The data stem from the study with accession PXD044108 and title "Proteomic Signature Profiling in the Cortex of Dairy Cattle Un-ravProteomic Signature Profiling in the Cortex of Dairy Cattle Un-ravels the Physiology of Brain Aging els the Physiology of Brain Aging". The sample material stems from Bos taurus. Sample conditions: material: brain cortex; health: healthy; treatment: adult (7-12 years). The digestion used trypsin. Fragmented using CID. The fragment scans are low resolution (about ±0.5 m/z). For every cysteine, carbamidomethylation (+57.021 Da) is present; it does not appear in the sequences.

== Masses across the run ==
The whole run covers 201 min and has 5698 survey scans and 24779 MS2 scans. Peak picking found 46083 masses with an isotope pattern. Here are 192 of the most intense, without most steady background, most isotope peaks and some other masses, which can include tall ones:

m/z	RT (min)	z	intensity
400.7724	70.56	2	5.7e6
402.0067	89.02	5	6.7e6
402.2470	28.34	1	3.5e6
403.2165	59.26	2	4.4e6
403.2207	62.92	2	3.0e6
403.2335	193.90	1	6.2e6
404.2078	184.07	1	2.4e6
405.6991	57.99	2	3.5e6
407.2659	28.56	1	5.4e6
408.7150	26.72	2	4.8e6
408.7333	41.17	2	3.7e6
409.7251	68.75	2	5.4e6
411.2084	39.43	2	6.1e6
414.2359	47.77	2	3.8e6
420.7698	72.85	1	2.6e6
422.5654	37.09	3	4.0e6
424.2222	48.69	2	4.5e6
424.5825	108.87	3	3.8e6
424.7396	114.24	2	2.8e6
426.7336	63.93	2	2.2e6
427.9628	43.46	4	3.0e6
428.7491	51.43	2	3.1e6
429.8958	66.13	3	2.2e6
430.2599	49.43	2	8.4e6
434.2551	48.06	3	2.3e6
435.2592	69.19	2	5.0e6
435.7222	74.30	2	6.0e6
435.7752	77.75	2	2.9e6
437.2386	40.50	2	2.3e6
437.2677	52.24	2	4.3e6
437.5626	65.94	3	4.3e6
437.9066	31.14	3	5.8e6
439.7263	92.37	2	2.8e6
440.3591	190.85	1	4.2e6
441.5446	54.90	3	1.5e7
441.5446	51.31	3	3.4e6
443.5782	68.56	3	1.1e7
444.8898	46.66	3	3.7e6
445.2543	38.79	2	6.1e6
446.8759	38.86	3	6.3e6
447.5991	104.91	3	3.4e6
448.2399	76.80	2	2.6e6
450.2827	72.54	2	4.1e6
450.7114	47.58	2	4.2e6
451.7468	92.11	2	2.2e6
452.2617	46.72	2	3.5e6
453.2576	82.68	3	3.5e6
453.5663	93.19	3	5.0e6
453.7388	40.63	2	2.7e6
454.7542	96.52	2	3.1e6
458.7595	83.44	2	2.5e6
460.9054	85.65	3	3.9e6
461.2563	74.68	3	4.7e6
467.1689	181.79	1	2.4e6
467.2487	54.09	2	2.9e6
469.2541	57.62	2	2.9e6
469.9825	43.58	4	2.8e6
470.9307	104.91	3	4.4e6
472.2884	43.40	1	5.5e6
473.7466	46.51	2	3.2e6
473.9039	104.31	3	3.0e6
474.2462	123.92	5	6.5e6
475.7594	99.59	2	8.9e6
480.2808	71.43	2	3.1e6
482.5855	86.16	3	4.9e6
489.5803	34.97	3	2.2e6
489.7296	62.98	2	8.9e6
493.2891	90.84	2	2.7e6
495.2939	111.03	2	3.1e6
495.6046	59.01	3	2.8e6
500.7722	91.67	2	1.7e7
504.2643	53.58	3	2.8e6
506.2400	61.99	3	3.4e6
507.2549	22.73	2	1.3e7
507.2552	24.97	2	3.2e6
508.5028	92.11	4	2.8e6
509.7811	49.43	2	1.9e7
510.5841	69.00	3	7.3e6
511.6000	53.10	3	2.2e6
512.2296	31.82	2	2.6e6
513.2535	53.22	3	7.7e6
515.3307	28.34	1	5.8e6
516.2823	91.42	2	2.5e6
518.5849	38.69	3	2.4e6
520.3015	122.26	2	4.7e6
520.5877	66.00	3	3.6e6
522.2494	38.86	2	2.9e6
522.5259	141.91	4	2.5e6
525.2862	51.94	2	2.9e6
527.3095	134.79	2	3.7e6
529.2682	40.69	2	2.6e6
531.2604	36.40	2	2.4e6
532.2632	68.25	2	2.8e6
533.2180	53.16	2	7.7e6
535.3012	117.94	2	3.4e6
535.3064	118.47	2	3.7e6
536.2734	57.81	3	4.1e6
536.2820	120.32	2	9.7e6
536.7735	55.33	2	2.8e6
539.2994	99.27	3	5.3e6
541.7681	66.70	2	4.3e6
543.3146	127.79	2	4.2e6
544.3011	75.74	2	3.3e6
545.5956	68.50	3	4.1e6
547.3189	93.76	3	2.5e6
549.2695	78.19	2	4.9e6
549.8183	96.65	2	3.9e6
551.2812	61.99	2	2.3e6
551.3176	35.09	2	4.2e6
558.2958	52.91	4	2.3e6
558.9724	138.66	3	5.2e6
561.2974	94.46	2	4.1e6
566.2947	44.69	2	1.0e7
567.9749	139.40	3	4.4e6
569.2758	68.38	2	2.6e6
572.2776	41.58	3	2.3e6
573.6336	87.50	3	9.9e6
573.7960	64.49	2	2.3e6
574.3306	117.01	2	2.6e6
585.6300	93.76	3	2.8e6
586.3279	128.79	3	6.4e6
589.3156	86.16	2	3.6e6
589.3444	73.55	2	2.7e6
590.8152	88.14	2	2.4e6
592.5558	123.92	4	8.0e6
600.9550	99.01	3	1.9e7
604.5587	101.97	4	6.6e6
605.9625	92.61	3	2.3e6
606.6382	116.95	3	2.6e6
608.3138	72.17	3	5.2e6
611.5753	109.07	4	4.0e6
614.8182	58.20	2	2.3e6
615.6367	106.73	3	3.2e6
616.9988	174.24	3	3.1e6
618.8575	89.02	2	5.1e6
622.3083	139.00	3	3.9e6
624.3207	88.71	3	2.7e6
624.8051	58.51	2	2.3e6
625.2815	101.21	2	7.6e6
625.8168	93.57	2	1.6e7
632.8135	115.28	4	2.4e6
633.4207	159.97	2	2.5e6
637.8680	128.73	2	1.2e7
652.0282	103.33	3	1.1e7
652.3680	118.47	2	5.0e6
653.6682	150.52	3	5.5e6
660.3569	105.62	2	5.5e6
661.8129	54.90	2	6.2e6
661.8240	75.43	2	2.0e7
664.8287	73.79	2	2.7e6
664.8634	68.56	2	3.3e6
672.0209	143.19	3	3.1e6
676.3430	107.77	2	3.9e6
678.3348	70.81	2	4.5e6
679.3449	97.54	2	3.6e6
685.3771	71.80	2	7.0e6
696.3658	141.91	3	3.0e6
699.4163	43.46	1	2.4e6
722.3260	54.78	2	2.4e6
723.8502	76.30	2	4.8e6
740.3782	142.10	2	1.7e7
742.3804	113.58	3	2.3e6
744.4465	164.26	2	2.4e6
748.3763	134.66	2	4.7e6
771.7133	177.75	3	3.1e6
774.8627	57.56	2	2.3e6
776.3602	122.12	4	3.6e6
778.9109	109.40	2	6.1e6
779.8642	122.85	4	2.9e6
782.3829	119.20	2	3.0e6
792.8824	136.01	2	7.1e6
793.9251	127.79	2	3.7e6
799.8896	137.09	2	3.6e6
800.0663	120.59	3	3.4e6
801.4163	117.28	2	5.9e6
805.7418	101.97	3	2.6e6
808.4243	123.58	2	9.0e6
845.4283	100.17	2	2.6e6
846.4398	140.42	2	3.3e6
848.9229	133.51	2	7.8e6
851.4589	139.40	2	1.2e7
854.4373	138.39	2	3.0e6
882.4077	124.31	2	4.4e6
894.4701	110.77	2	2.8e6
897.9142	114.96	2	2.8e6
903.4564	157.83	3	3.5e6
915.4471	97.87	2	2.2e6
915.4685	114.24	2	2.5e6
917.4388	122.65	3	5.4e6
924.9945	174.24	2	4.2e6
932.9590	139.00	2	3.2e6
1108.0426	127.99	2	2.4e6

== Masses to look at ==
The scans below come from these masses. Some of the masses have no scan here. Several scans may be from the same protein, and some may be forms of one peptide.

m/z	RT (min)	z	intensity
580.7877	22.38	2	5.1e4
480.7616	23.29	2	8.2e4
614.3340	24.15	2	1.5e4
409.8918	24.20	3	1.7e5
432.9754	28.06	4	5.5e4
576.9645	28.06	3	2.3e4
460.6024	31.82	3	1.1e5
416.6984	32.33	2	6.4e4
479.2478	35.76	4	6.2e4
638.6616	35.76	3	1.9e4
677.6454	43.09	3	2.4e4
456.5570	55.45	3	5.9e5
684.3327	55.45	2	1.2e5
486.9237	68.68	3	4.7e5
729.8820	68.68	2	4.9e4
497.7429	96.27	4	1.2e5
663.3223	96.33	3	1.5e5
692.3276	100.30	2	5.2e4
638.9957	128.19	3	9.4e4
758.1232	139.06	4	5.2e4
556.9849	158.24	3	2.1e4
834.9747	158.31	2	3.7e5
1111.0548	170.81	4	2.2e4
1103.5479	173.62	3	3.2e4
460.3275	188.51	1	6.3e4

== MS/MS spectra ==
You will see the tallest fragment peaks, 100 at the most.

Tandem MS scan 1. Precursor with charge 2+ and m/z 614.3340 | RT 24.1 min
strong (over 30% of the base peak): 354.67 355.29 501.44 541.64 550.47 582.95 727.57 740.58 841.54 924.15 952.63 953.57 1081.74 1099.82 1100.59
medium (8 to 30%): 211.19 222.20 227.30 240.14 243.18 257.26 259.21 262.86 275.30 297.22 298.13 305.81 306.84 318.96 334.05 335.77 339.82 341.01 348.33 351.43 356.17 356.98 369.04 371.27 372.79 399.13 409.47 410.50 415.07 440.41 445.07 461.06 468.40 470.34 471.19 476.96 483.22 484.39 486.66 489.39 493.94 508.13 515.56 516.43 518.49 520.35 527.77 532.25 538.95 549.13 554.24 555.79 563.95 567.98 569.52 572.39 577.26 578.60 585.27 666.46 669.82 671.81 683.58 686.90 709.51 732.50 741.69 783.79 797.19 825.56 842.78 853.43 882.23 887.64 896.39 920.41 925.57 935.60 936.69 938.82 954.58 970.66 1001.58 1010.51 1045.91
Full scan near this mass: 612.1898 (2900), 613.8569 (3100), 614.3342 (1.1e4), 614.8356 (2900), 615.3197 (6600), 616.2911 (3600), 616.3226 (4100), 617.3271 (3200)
Assigned peaks: 275.30 (y2 +KK); 501.44 (y4 +PE); 572.39 (y5 +A); 740.58 (y7 +PA); 841.54 (y8 +T); 970.66 (y9 +E); 1099.82 (y10 +E); 550.47 (y10(2+)); 727.57 (b7); 1081.74 (b10 +PEK); 470.34 (b4-H2O); 709.51 (b7-H2O); 935.60 (b9-H2O); 541.64 (b10(2+) or y10-H2O(2+)); 471.19 (b4-H2O M+1); 741.69 (y7 M+1)
Interpretation: KEETPAAPEKK
Confidence: 0.99
Not ruled out: none

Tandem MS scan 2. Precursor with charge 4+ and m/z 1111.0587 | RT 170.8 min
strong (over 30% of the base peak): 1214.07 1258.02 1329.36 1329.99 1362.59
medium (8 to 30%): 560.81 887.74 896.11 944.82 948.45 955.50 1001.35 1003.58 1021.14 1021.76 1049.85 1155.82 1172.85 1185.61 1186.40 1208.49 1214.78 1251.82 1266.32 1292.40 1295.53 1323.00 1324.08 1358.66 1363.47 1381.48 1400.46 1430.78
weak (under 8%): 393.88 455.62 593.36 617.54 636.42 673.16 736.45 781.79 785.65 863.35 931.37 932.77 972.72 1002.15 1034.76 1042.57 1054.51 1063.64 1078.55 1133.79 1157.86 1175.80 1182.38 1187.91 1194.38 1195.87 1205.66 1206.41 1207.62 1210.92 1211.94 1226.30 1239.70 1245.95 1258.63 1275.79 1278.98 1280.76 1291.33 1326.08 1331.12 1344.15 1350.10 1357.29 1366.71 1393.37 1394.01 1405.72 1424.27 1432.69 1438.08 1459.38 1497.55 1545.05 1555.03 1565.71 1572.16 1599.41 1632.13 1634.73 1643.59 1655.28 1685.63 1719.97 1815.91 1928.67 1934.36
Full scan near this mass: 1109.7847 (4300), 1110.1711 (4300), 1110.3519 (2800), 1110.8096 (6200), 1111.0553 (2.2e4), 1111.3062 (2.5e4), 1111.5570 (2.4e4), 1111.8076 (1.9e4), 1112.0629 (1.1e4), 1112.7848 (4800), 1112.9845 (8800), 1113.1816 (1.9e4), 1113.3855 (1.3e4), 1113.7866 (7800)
Assigned peaks: 560.81 (y10(2+)); 1251.82 (y11 +M); 1021.14 (y18(2+)); 1185.61 (y21(2+) +SEI); 1329.99 (y23(2+) +QC); 1358.66 (y24(2+) +G); 1155.82 (y30(3+)); 1214.07 (y32(3+) +SS); 1362.59 (y36(3+)); 1280.76 (b22(2+)); 1719.97 (y15-NH3); 1430.78 (y25-H2O(2+)); 948.45 (a9)
Interpretation: LNQTTLMSSRPGLYYGQCSEICGSNHSFMPIVLELVPLK isolated at M+1
Confidence: 0.40
Not ruled out: LNQTTLMSSRPGLYYGQCSEICGSN[Deamidated]HSFMPIVLELVPLK, probability 0.25; LNQTTLMSSRPGLYYGQ[Deamidated]CSEICGSNHSFMPIVLELVPLK, probability 0.15

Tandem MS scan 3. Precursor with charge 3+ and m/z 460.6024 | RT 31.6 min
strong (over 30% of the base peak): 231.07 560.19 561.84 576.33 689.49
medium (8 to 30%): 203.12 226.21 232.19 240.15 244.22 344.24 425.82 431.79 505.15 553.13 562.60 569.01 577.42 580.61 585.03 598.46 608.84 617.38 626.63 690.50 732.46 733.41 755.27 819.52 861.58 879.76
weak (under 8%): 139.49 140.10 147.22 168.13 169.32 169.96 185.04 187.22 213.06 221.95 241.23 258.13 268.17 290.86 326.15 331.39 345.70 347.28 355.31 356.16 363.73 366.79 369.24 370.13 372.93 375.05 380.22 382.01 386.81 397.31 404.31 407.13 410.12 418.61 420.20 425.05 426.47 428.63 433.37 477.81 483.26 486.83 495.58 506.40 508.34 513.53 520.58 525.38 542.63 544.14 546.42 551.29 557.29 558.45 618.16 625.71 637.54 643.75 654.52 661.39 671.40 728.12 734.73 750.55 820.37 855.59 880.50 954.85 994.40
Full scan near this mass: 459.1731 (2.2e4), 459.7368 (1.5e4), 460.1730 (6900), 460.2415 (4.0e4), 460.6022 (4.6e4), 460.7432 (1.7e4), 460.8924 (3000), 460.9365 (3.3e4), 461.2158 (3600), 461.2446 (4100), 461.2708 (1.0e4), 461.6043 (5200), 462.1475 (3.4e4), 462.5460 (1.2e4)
Assigned peaks: 147.22 (y1 +K); 244.22 (y2 +P); 598.46 (y5 +PKE); 855.59 (y7 +EK); 561.84 (y10(2+) +PAV); 626.63 (y11(2+) +E); 258.13 (b2 +KE); 525.38 (b5 +PAV); 654.52 (b6 +E); 879.76 (b8 +KP); 569.01 (b10(2+) +KE); 226.21 (y2-H2O); 553.13 (y10-H2O(2+)); 240.15 (b2-H2O); 861.58 (b8-H2O); 560.19 (b10-H2O(2+)); 617.38 (b11(2+) or y11-H2O(2+))
Interpretation: KEPAVEKPKEPK
Confidence: 0.99
Not ruled out: none

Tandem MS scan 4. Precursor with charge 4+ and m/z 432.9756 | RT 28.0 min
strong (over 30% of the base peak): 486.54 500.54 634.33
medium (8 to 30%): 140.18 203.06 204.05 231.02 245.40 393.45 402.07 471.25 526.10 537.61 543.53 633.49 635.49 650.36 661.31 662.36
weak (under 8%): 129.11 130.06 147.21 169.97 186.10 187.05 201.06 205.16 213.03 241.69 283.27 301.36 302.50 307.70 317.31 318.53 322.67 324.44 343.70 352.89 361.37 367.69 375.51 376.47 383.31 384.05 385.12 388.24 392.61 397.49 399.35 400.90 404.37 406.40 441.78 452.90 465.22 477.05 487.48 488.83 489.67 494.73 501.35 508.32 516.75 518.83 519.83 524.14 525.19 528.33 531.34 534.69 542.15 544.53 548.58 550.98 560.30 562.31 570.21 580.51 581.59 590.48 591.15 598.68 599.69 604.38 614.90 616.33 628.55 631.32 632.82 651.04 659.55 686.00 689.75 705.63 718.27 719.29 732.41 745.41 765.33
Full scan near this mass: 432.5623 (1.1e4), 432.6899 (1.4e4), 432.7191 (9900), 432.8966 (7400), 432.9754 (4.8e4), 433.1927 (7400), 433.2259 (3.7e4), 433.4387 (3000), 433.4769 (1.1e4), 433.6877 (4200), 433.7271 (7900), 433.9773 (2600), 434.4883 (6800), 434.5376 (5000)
Assigned peaks: 204.05 (y2 +GK); 402.07 (y4 +TP); 245.40 (y5(2+) +S); 560.30 (y6 +A); 486.54 (y10(2+)); 650.36 (y13(2+) +AKE); 500.54 (y15(3+) +AQ); 543.53 (y16(3+) +E); 231.02 (b2 +TE); 203.06 (a2)
Interpretation: TEAQAKEPGKEASTPGK
Confidence: 0.99
Not ruled out: none

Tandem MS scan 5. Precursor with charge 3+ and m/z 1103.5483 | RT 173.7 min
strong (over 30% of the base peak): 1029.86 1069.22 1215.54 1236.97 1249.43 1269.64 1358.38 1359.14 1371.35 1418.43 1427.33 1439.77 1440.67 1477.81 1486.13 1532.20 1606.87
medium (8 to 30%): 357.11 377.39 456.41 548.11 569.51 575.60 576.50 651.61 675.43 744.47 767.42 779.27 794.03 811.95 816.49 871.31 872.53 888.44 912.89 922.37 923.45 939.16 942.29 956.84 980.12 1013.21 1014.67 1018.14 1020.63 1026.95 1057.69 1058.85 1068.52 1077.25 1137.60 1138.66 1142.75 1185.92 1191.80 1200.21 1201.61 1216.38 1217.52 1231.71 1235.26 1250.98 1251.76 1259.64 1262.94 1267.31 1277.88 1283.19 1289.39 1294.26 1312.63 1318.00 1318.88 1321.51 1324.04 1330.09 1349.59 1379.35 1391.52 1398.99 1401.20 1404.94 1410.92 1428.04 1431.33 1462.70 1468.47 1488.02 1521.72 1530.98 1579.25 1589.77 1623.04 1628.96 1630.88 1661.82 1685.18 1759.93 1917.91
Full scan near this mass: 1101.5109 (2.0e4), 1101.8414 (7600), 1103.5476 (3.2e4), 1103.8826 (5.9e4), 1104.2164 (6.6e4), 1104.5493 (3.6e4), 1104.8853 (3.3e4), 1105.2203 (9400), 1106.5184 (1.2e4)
Assigned peaks: 357.11 (y3 +PLK); 456.41 (y4 +V); 569.51 (y5 +L); 1251.76 (y11); 1398.99 (y12 +F); 1486.13 (y13 +S); 1623.04 (y14 +H); 811.95 (y14(2+)); 1185.92 (y21(2+)); 1330.09 (y23(2+) +QC); 1358.38 (y24(2+) +G); 1439.77 (y25(2+) +Y); 1521.72 (y26(2+) +Y); 1014.67 (y26(3+)); 779.27 (b7); 1029.86 (b18(2+)); 1200.21 (b21(2+) +MPI); 1249.43 (b22(2+) +V); 1427.33 (b25(2+) +LEL); 922.37 (b8-NH3); 1418.43 (b25-H2O(2+))
Interpretation: PGLYYGQCSEICGSNHSFMPIVLELVPLK
Confidence: 0.99
Not ruled out: none

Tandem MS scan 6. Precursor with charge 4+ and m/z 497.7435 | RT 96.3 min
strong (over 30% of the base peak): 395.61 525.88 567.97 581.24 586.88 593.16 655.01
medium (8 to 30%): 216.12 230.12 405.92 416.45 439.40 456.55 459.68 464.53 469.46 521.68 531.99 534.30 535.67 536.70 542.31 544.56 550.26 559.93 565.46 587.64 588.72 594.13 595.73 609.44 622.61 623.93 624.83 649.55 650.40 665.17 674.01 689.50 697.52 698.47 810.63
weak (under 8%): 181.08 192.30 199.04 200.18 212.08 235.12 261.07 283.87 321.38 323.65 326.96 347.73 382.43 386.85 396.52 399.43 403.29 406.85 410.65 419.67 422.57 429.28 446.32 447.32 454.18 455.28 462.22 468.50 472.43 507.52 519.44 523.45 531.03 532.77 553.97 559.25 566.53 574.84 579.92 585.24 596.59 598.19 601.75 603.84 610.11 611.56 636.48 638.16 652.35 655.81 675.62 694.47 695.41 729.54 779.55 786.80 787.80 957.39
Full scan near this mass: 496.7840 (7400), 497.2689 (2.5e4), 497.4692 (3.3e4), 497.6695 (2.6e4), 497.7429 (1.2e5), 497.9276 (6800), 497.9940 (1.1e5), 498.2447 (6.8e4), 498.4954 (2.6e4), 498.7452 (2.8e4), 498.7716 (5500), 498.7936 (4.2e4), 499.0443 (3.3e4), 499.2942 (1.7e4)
Assigned peaks: 534.30 (y4); 697.52 (y5 +Y); 810.63 (y6 +I); 405.92 (y6(2+)); 609.44 (y9(2+) +M[Oxidation]LF); 674.01 (y10(2+) +E); 230.12 (b2 +TK); 459.68 (b8(2+)); 698.47 (y5 M+1)
Interpretation: TKPADEEM[Oxidation]LFIYSHYK
Confidence: 0.99
Not ruled out: none

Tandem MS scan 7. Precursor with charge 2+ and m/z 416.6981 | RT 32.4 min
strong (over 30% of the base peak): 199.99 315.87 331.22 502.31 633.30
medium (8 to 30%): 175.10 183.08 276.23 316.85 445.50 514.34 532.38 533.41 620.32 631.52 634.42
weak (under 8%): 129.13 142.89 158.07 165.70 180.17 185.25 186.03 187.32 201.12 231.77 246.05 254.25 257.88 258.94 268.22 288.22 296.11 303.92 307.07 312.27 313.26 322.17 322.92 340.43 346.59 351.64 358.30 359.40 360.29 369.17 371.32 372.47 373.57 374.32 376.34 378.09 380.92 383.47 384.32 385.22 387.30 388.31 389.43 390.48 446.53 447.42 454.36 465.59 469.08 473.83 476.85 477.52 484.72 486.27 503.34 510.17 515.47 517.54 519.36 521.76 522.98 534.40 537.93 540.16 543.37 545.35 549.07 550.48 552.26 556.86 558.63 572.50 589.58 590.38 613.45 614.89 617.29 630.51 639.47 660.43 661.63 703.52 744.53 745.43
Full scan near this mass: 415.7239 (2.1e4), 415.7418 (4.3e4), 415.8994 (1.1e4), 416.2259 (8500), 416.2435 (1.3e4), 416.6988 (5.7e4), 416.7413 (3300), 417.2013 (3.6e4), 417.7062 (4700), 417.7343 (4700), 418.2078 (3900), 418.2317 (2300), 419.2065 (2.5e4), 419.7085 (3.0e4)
Assigned peaks: 175.10 (y1 +R); 445.50 (y5); 502.31 (y6 +G); 331.22 (b3 or y3); 446.53 (y5 M+1); 503.34 (y6 M+1)
Interpretation: SQDGGGVGR
Confidence: 0.70
Not ruled out: SDQGGGVGR, probability 0.25
These differ by one swap of neighbours.

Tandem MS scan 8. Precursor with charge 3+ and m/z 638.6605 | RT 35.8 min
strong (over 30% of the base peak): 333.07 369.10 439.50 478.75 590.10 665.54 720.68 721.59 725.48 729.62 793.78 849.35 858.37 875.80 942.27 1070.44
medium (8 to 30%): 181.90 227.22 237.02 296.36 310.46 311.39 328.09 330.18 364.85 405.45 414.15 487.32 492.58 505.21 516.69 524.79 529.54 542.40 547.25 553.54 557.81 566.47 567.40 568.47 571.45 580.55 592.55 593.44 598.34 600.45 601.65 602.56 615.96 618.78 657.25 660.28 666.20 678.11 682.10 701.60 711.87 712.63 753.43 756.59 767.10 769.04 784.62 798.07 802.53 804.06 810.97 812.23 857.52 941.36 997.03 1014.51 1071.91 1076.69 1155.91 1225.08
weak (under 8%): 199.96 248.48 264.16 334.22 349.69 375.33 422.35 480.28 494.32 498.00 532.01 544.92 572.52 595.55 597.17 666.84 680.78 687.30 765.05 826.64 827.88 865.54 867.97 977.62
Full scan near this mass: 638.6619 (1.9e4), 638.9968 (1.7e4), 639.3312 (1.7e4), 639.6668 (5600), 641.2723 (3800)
Assigned peaks: 542.40 (y5); 349.69 (y6(2+) +R); 826.64 (y7 +K); 1070.44 (y9 +DE); 571.45 (y10(2+) +A); 665.54 (y12(2+) +ST); 729.62 (y13(2+) +Q); 765.05 (y14(2+) +A); 793.78 (y15(2+) +G); 529.54 (y15(3+)); 858.37 (y16(2+) +E); 199.96 (b2 +QA); 480.28 (b10(2+)); 544.92 (b11(2+) +E); 369.10 (b4-NH3)
Interpretation: QAEGAQSTADEKRPLGQK
Confidence: 0.95
Not ruled out: none

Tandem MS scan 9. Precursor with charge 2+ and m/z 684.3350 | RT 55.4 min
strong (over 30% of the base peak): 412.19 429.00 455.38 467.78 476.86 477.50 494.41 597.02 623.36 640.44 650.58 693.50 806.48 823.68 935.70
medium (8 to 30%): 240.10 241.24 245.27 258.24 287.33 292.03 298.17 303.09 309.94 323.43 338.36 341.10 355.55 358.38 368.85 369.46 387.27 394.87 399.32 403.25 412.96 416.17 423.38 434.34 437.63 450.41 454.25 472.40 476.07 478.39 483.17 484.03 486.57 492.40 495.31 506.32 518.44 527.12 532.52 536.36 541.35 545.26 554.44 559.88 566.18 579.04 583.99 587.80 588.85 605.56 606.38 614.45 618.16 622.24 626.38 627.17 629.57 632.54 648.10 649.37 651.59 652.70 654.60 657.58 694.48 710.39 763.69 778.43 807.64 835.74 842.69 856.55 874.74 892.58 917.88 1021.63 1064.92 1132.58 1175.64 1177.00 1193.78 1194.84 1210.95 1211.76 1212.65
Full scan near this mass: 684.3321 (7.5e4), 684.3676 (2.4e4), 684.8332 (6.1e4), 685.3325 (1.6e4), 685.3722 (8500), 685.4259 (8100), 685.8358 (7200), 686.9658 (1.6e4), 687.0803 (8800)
Assigned peaks: 494.41 (y3 +YRR); 623.36 (y4 +E); 710.39 (y5 +S); 823.68 (y6 +I); 412.19 (y6(2+)); 476.86 (y7(2+) +E); 287.33 (b3 +SAQ); 416.17 (b4 +E); 545.26 (b5 +E); 1193.78 (b10); 399.32 (b4-NH3); 640.44 (b6-H2O); 856.55 (b8-H2O); 1175.64 (b10-H2O); 605.56 (y9(2+) or y4-H2O); 495.31 (y3 M+1); 1194.84 (b10 M+1)
Interpretation: SAQEEISEYRR
Confidence: 0.99
Not ruled out: none

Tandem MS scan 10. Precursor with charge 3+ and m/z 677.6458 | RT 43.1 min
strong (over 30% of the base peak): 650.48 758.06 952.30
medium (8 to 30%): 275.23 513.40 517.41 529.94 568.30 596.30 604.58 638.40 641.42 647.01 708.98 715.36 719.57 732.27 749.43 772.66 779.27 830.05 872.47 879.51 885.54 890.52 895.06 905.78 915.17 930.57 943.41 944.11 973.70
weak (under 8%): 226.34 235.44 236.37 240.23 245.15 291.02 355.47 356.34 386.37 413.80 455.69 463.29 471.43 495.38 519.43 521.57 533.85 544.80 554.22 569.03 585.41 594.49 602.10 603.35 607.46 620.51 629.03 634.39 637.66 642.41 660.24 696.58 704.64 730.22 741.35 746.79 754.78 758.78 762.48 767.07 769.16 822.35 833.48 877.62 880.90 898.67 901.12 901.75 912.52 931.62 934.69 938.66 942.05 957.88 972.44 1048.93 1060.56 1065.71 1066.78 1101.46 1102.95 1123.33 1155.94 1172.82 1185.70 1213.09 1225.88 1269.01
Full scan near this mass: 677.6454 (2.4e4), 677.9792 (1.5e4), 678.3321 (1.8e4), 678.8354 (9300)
Assigned peaks: 275.23 (y3 +AGK); 517.41 (y5 +LE); 719.57 (y7 +SD); 833.48 (y8 +N); 930.57 (y9 +P); 529.94 (y10(2+) +K); 650.48 (y13(2+) +SGP); 772.66 (y15(2+) +DE); 830.05 (y16(2+) +D); 952.30 (y18(2+) +DE); 603.35 (b5); 732.27 (b6 +E); 973.70 (b9 +SGP); 1101.46 (b10 +K); 758.06 (b14(2+)); 641.42 (y13-H2O(2+)); 885.54 (y17-H2O(2+)); 931.62 (y9 M+1)
Interpretation: KDEDDESGPKPNSDLEAGK
Confidence: 0.99
Not ruled out: none

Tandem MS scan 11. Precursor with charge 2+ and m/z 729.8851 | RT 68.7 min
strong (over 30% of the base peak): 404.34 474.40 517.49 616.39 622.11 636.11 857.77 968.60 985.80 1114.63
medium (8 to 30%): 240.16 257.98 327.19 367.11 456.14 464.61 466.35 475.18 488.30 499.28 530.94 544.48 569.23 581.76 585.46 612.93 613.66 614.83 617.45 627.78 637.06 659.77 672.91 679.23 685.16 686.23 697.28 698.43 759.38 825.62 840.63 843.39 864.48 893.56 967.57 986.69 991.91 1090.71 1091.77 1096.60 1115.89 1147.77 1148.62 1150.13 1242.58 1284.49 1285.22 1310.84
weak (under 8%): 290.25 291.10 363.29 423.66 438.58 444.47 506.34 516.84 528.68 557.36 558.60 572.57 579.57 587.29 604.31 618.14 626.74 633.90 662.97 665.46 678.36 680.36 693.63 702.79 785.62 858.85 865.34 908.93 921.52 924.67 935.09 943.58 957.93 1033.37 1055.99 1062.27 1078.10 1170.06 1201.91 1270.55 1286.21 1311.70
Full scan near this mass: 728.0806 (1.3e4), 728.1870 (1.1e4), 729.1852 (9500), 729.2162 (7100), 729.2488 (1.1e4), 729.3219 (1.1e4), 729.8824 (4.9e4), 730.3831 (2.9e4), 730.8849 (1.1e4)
Assigned peaks: 290.25 (y2 +DR); 404.34 (y3 +N); 517.49 (y4 +L); 616.39 (y5 +V); 857.77 (y7 +LQ); 985.80 (y8 +Q); 1114.63 (y9 +E); 1242.58 (y10 +K); 622.11 (y10(2+)); 474.40 (b4); 843.39 (b7 +QLQ); 840.63 (y7-NH3); 327.19 (b3-H2O); 585.46 (b5-NH3); 698.43 (b6-NH3); 825.62 (b7-H2O); 924.67 (b8-H2O); 617.45 (y5 M+1); 858.85 (y7 M+1); 986.69 (y8 M+1)
Interpretation: SEKEQLQVLNDR
Confidence: 0.99
Not ruled out: none

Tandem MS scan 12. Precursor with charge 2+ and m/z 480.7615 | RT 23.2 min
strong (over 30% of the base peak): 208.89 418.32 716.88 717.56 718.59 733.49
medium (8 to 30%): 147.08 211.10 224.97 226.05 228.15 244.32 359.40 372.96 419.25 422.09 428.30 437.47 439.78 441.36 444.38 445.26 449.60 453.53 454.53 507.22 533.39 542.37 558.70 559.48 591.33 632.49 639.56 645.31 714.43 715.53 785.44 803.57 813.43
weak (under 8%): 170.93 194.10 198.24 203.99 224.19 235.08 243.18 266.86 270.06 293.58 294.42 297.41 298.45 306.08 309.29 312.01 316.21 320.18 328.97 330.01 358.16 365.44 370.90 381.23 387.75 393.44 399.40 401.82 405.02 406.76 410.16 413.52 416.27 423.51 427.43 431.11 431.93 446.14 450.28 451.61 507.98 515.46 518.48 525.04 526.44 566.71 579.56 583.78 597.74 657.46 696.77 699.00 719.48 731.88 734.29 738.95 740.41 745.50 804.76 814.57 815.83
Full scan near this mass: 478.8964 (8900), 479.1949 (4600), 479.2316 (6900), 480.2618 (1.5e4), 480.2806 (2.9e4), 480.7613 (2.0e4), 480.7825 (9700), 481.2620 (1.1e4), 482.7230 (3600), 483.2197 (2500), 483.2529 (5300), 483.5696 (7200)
Assigned peaks: 147.08 (y1 +K); 533.39 (y5); 632.49 (y6 +V); 733.49 (y7 +T); 228.15 (b2 +VQ); 428.30 (b4 +TV); 542.37 (b5 +N); 211.10 (b2-NH3); 740.41 (b7-NH3)
Interpretation: VQTVNSQGK
Confidence: 0.99
Not ruled out: none

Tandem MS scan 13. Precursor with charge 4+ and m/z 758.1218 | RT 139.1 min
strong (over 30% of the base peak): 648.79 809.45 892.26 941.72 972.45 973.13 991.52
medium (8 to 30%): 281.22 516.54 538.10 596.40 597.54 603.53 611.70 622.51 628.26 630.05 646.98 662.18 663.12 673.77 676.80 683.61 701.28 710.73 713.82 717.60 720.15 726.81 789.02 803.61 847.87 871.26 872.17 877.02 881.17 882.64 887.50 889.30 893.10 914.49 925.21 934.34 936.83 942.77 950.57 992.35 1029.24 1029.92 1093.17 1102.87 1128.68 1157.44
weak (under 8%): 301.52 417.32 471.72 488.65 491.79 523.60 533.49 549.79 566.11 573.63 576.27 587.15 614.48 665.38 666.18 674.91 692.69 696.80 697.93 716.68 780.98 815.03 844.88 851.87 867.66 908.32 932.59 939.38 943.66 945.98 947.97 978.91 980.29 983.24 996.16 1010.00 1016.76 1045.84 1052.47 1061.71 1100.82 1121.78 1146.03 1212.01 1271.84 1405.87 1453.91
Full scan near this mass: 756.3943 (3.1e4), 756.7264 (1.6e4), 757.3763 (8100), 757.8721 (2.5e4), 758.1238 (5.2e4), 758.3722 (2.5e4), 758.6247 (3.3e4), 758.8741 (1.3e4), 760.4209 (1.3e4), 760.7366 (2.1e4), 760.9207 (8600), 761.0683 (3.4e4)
Assigned peaks: 417.32 (y3 +ELR); 603.53 (y5 +DA); 789.02 (y13(2+)); 683.61 (b12(2+)); 726.81 (b13(2+) +S); 936.83 (b16(2+) +YQE); 648.79 (b17(3+) +A); 1029.24 (b18(2+) +I); 1093.17 (b19(2+) +Q); 1157.44 (b20(2+) +Q); 809.45 (b21(3+) +L); 847.87 (b22(3+) +D); 972.45 (y8 or b17(2+))
Interpretation: SELEDRHQADIASYQEAIQQLDAELR isolated at M+1
Confidence: 0.50
Not ruled out: SELEDRHQADIASYQEAIQ[Deamidated]QLDAELR, probability 0.20; SELEDRHQADIASYQEAIQQ[Deamidated]LDAELR, probability 0.15

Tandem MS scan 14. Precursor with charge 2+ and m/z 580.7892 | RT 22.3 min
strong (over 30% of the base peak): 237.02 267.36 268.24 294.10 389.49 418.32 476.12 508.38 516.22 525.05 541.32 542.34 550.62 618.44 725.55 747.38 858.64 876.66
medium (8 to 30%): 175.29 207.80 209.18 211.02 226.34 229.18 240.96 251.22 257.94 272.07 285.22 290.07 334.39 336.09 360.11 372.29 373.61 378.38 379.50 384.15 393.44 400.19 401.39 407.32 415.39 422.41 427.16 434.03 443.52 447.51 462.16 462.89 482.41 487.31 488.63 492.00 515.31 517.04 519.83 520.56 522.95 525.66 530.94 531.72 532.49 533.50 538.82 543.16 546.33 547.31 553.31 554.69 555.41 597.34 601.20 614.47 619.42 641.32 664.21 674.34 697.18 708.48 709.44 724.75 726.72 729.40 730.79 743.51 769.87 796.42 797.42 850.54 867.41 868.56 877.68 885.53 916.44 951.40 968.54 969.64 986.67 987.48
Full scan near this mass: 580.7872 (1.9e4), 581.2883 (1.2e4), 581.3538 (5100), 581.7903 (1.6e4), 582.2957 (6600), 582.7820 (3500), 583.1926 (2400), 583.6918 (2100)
Assigned peaks: 175.29 (y1 +R); 418.32 (y4 +AAT); 547.31 (y5 +E); 618.44 (y6 +A); 747.38 (y7 +E); 876.66 (y8 +E); 285.22 (b2 +QR); 614.47 (b5 +EEA); 743.51 (b6 +E); 885.53 (b8 +AA); 986.67 (b9 +T); 267.36 (b2-H2O); 597.34 (b5-NH3); 796.42 (b7-H2O); 797.42 (b7-NH3); 867.41 (b8-H2O); 968.54 (b9-H2O); 515.31 (a4); 619.42 (y6 M+1); 877.68 (y8 M+1); 987.48 (b9 M+1)
Interpretation: QREEAEAATR
Confidence: 0.99
Not ruled out: none

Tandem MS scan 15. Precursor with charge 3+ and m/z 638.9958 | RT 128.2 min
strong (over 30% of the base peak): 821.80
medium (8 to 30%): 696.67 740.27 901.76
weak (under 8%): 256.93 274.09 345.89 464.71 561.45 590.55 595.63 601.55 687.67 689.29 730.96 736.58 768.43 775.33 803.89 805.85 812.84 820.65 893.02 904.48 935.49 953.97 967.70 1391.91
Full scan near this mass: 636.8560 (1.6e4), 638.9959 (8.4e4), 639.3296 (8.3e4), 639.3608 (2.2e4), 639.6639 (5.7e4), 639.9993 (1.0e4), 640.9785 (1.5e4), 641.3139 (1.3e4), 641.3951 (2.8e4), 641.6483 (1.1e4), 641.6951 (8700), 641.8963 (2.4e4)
Assigned peaks: 561.45 (y5); 689.29 (y6 +K); 590.55 (y10(2+)); 1391.91 (y12 +PD); 696.67 (y12(2+)); 464.71 (y12(3+)); 740.27 (y13(2+) +S); 821.80 (y14(2+) +Y); 901.76 (y15(2+) +C); 601.55 (y15(3+)); 274.09 (b2 +IC)
Interpretation: ICYSPDFETLKPGFLK
Confidence: 0.99
Not ruled out: none

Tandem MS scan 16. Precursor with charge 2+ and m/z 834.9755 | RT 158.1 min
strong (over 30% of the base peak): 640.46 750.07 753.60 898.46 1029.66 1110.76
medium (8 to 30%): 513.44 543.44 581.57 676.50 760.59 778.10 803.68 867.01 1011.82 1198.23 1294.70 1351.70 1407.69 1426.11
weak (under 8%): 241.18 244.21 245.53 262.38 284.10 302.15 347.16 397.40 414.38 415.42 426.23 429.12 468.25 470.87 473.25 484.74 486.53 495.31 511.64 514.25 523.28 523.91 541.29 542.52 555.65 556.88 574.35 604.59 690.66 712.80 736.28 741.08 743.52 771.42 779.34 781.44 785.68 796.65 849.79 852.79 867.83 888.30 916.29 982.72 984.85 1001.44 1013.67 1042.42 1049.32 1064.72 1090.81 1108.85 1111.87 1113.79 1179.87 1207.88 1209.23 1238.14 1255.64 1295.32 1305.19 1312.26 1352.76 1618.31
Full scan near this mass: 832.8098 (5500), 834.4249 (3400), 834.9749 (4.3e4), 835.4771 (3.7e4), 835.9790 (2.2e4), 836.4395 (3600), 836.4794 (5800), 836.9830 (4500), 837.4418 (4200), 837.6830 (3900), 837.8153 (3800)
Assigned peaks: 244.21 (y2 +PK); 414.38 (y4 +GL); 543.44 (y5 +E); 640.46 (y6 +P); 753.60 (y7 +L); 1013.67 (y9 +FL); 1110.76 (y10 +P); 1351.70 (y13 +GPS); 676.50 (y13(2+)); 750.07 (y14(2+) +F); 803.68 (b8); 1029.66 (b10 +LL); 1426.11 (b14); 397.40 (y4-NH3); 1179.87 (y11-H2O); 541.29 (b6-H2O); 785.68 (b8-H2O); 898.46 (b9-H2O); 1011.82 (b10-H2O); 1108.85 (b11-H2O); 1407.69 (b14-H2O); 1294.70 (y12 or b13-H2O); 1111.87 (y10 M+1); 1352.76 (y13 M+1)
Interpretation: IGFGPSPFLLPEGLPK
Confidence: 0.99
Not ruled out: none

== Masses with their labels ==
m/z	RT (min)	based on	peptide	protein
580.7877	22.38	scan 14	QREEAEAATR	NEFH
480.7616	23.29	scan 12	VQTVNSQGK	L1CAM
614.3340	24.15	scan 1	KEETPAAPEKK	NEFH
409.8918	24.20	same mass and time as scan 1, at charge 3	KEETPAAPEKK	NEFH
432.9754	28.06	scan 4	TEAQAKEPGKEASTPGK	NEFH
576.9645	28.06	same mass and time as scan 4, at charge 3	TEAQAKEPGKEASTPGK	NEFH
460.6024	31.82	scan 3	KEPAVEKPKEPK	NEFH
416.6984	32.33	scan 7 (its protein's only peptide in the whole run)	SQDGGGVGR (uncertain)	ASIP, if the peptide is right (rests on one peptide)
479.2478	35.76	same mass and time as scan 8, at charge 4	QAEGAQSTADEKRPLGQK	PIP5K1C
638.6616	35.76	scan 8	QAEGAQSTADEKRPLGQK	PIP5K1C
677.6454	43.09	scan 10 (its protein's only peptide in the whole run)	KDEDDESGPKPNSDLEAGK	SCN2A (rests on one peptide)
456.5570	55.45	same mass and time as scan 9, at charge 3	SAQEEISEYRR	NEFH
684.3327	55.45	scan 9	SAQEEISEYRR	NEFH
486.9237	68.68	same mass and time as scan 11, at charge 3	SEKEQLQVLNDR	NEFH
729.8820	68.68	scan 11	SEKEQLQVLNDR	NEFH
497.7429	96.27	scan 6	TKPADEEM[Oxidation]LFIYSHYK	DBI
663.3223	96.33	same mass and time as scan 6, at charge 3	TKPADEEM[Oxidation]LFIYSHYK	DBI
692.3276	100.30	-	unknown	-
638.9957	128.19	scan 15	ICYSPDFETLKPGFLK	GSTM1
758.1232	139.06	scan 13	SELEDRHQADIASYQEAIQQLDAELR isolated at M+1 (modification uncertain)	NEFH
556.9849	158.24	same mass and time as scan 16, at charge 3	IGFGPSPFLLPEGLPK	NEFH
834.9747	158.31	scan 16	IGFGPSPFLLPEGLPK	NEFH
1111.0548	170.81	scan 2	LNQTTLMSSRPGLYYGQCSEICGSNHSFMPIVLELVPLK isolated at M+1 (modification uncertain)	MT-CO2
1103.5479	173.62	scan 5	PGLYYGQCSEICGSNHSFMPIVLELVPLK	MT-CO2
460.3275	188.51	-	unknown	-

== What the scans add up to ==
- Scans 1, 3, 4, 9, 11, 13, 14 and 16: 8 peptides of Neurofilament heavy polypeptide (NEFH, A0AAA9TL86). These scans cover residues 91-102, 186-195, 306-316, 340-365, 406-421, 924-935, 994-1004 and 1023-1039 of its 1069 residues.
- Scans 2 and 5: 2 peptides of Cytochrome c oxidase subunit 2 (MT-CO2, P68530). These scans cover residues 179-217 of its 227 residues.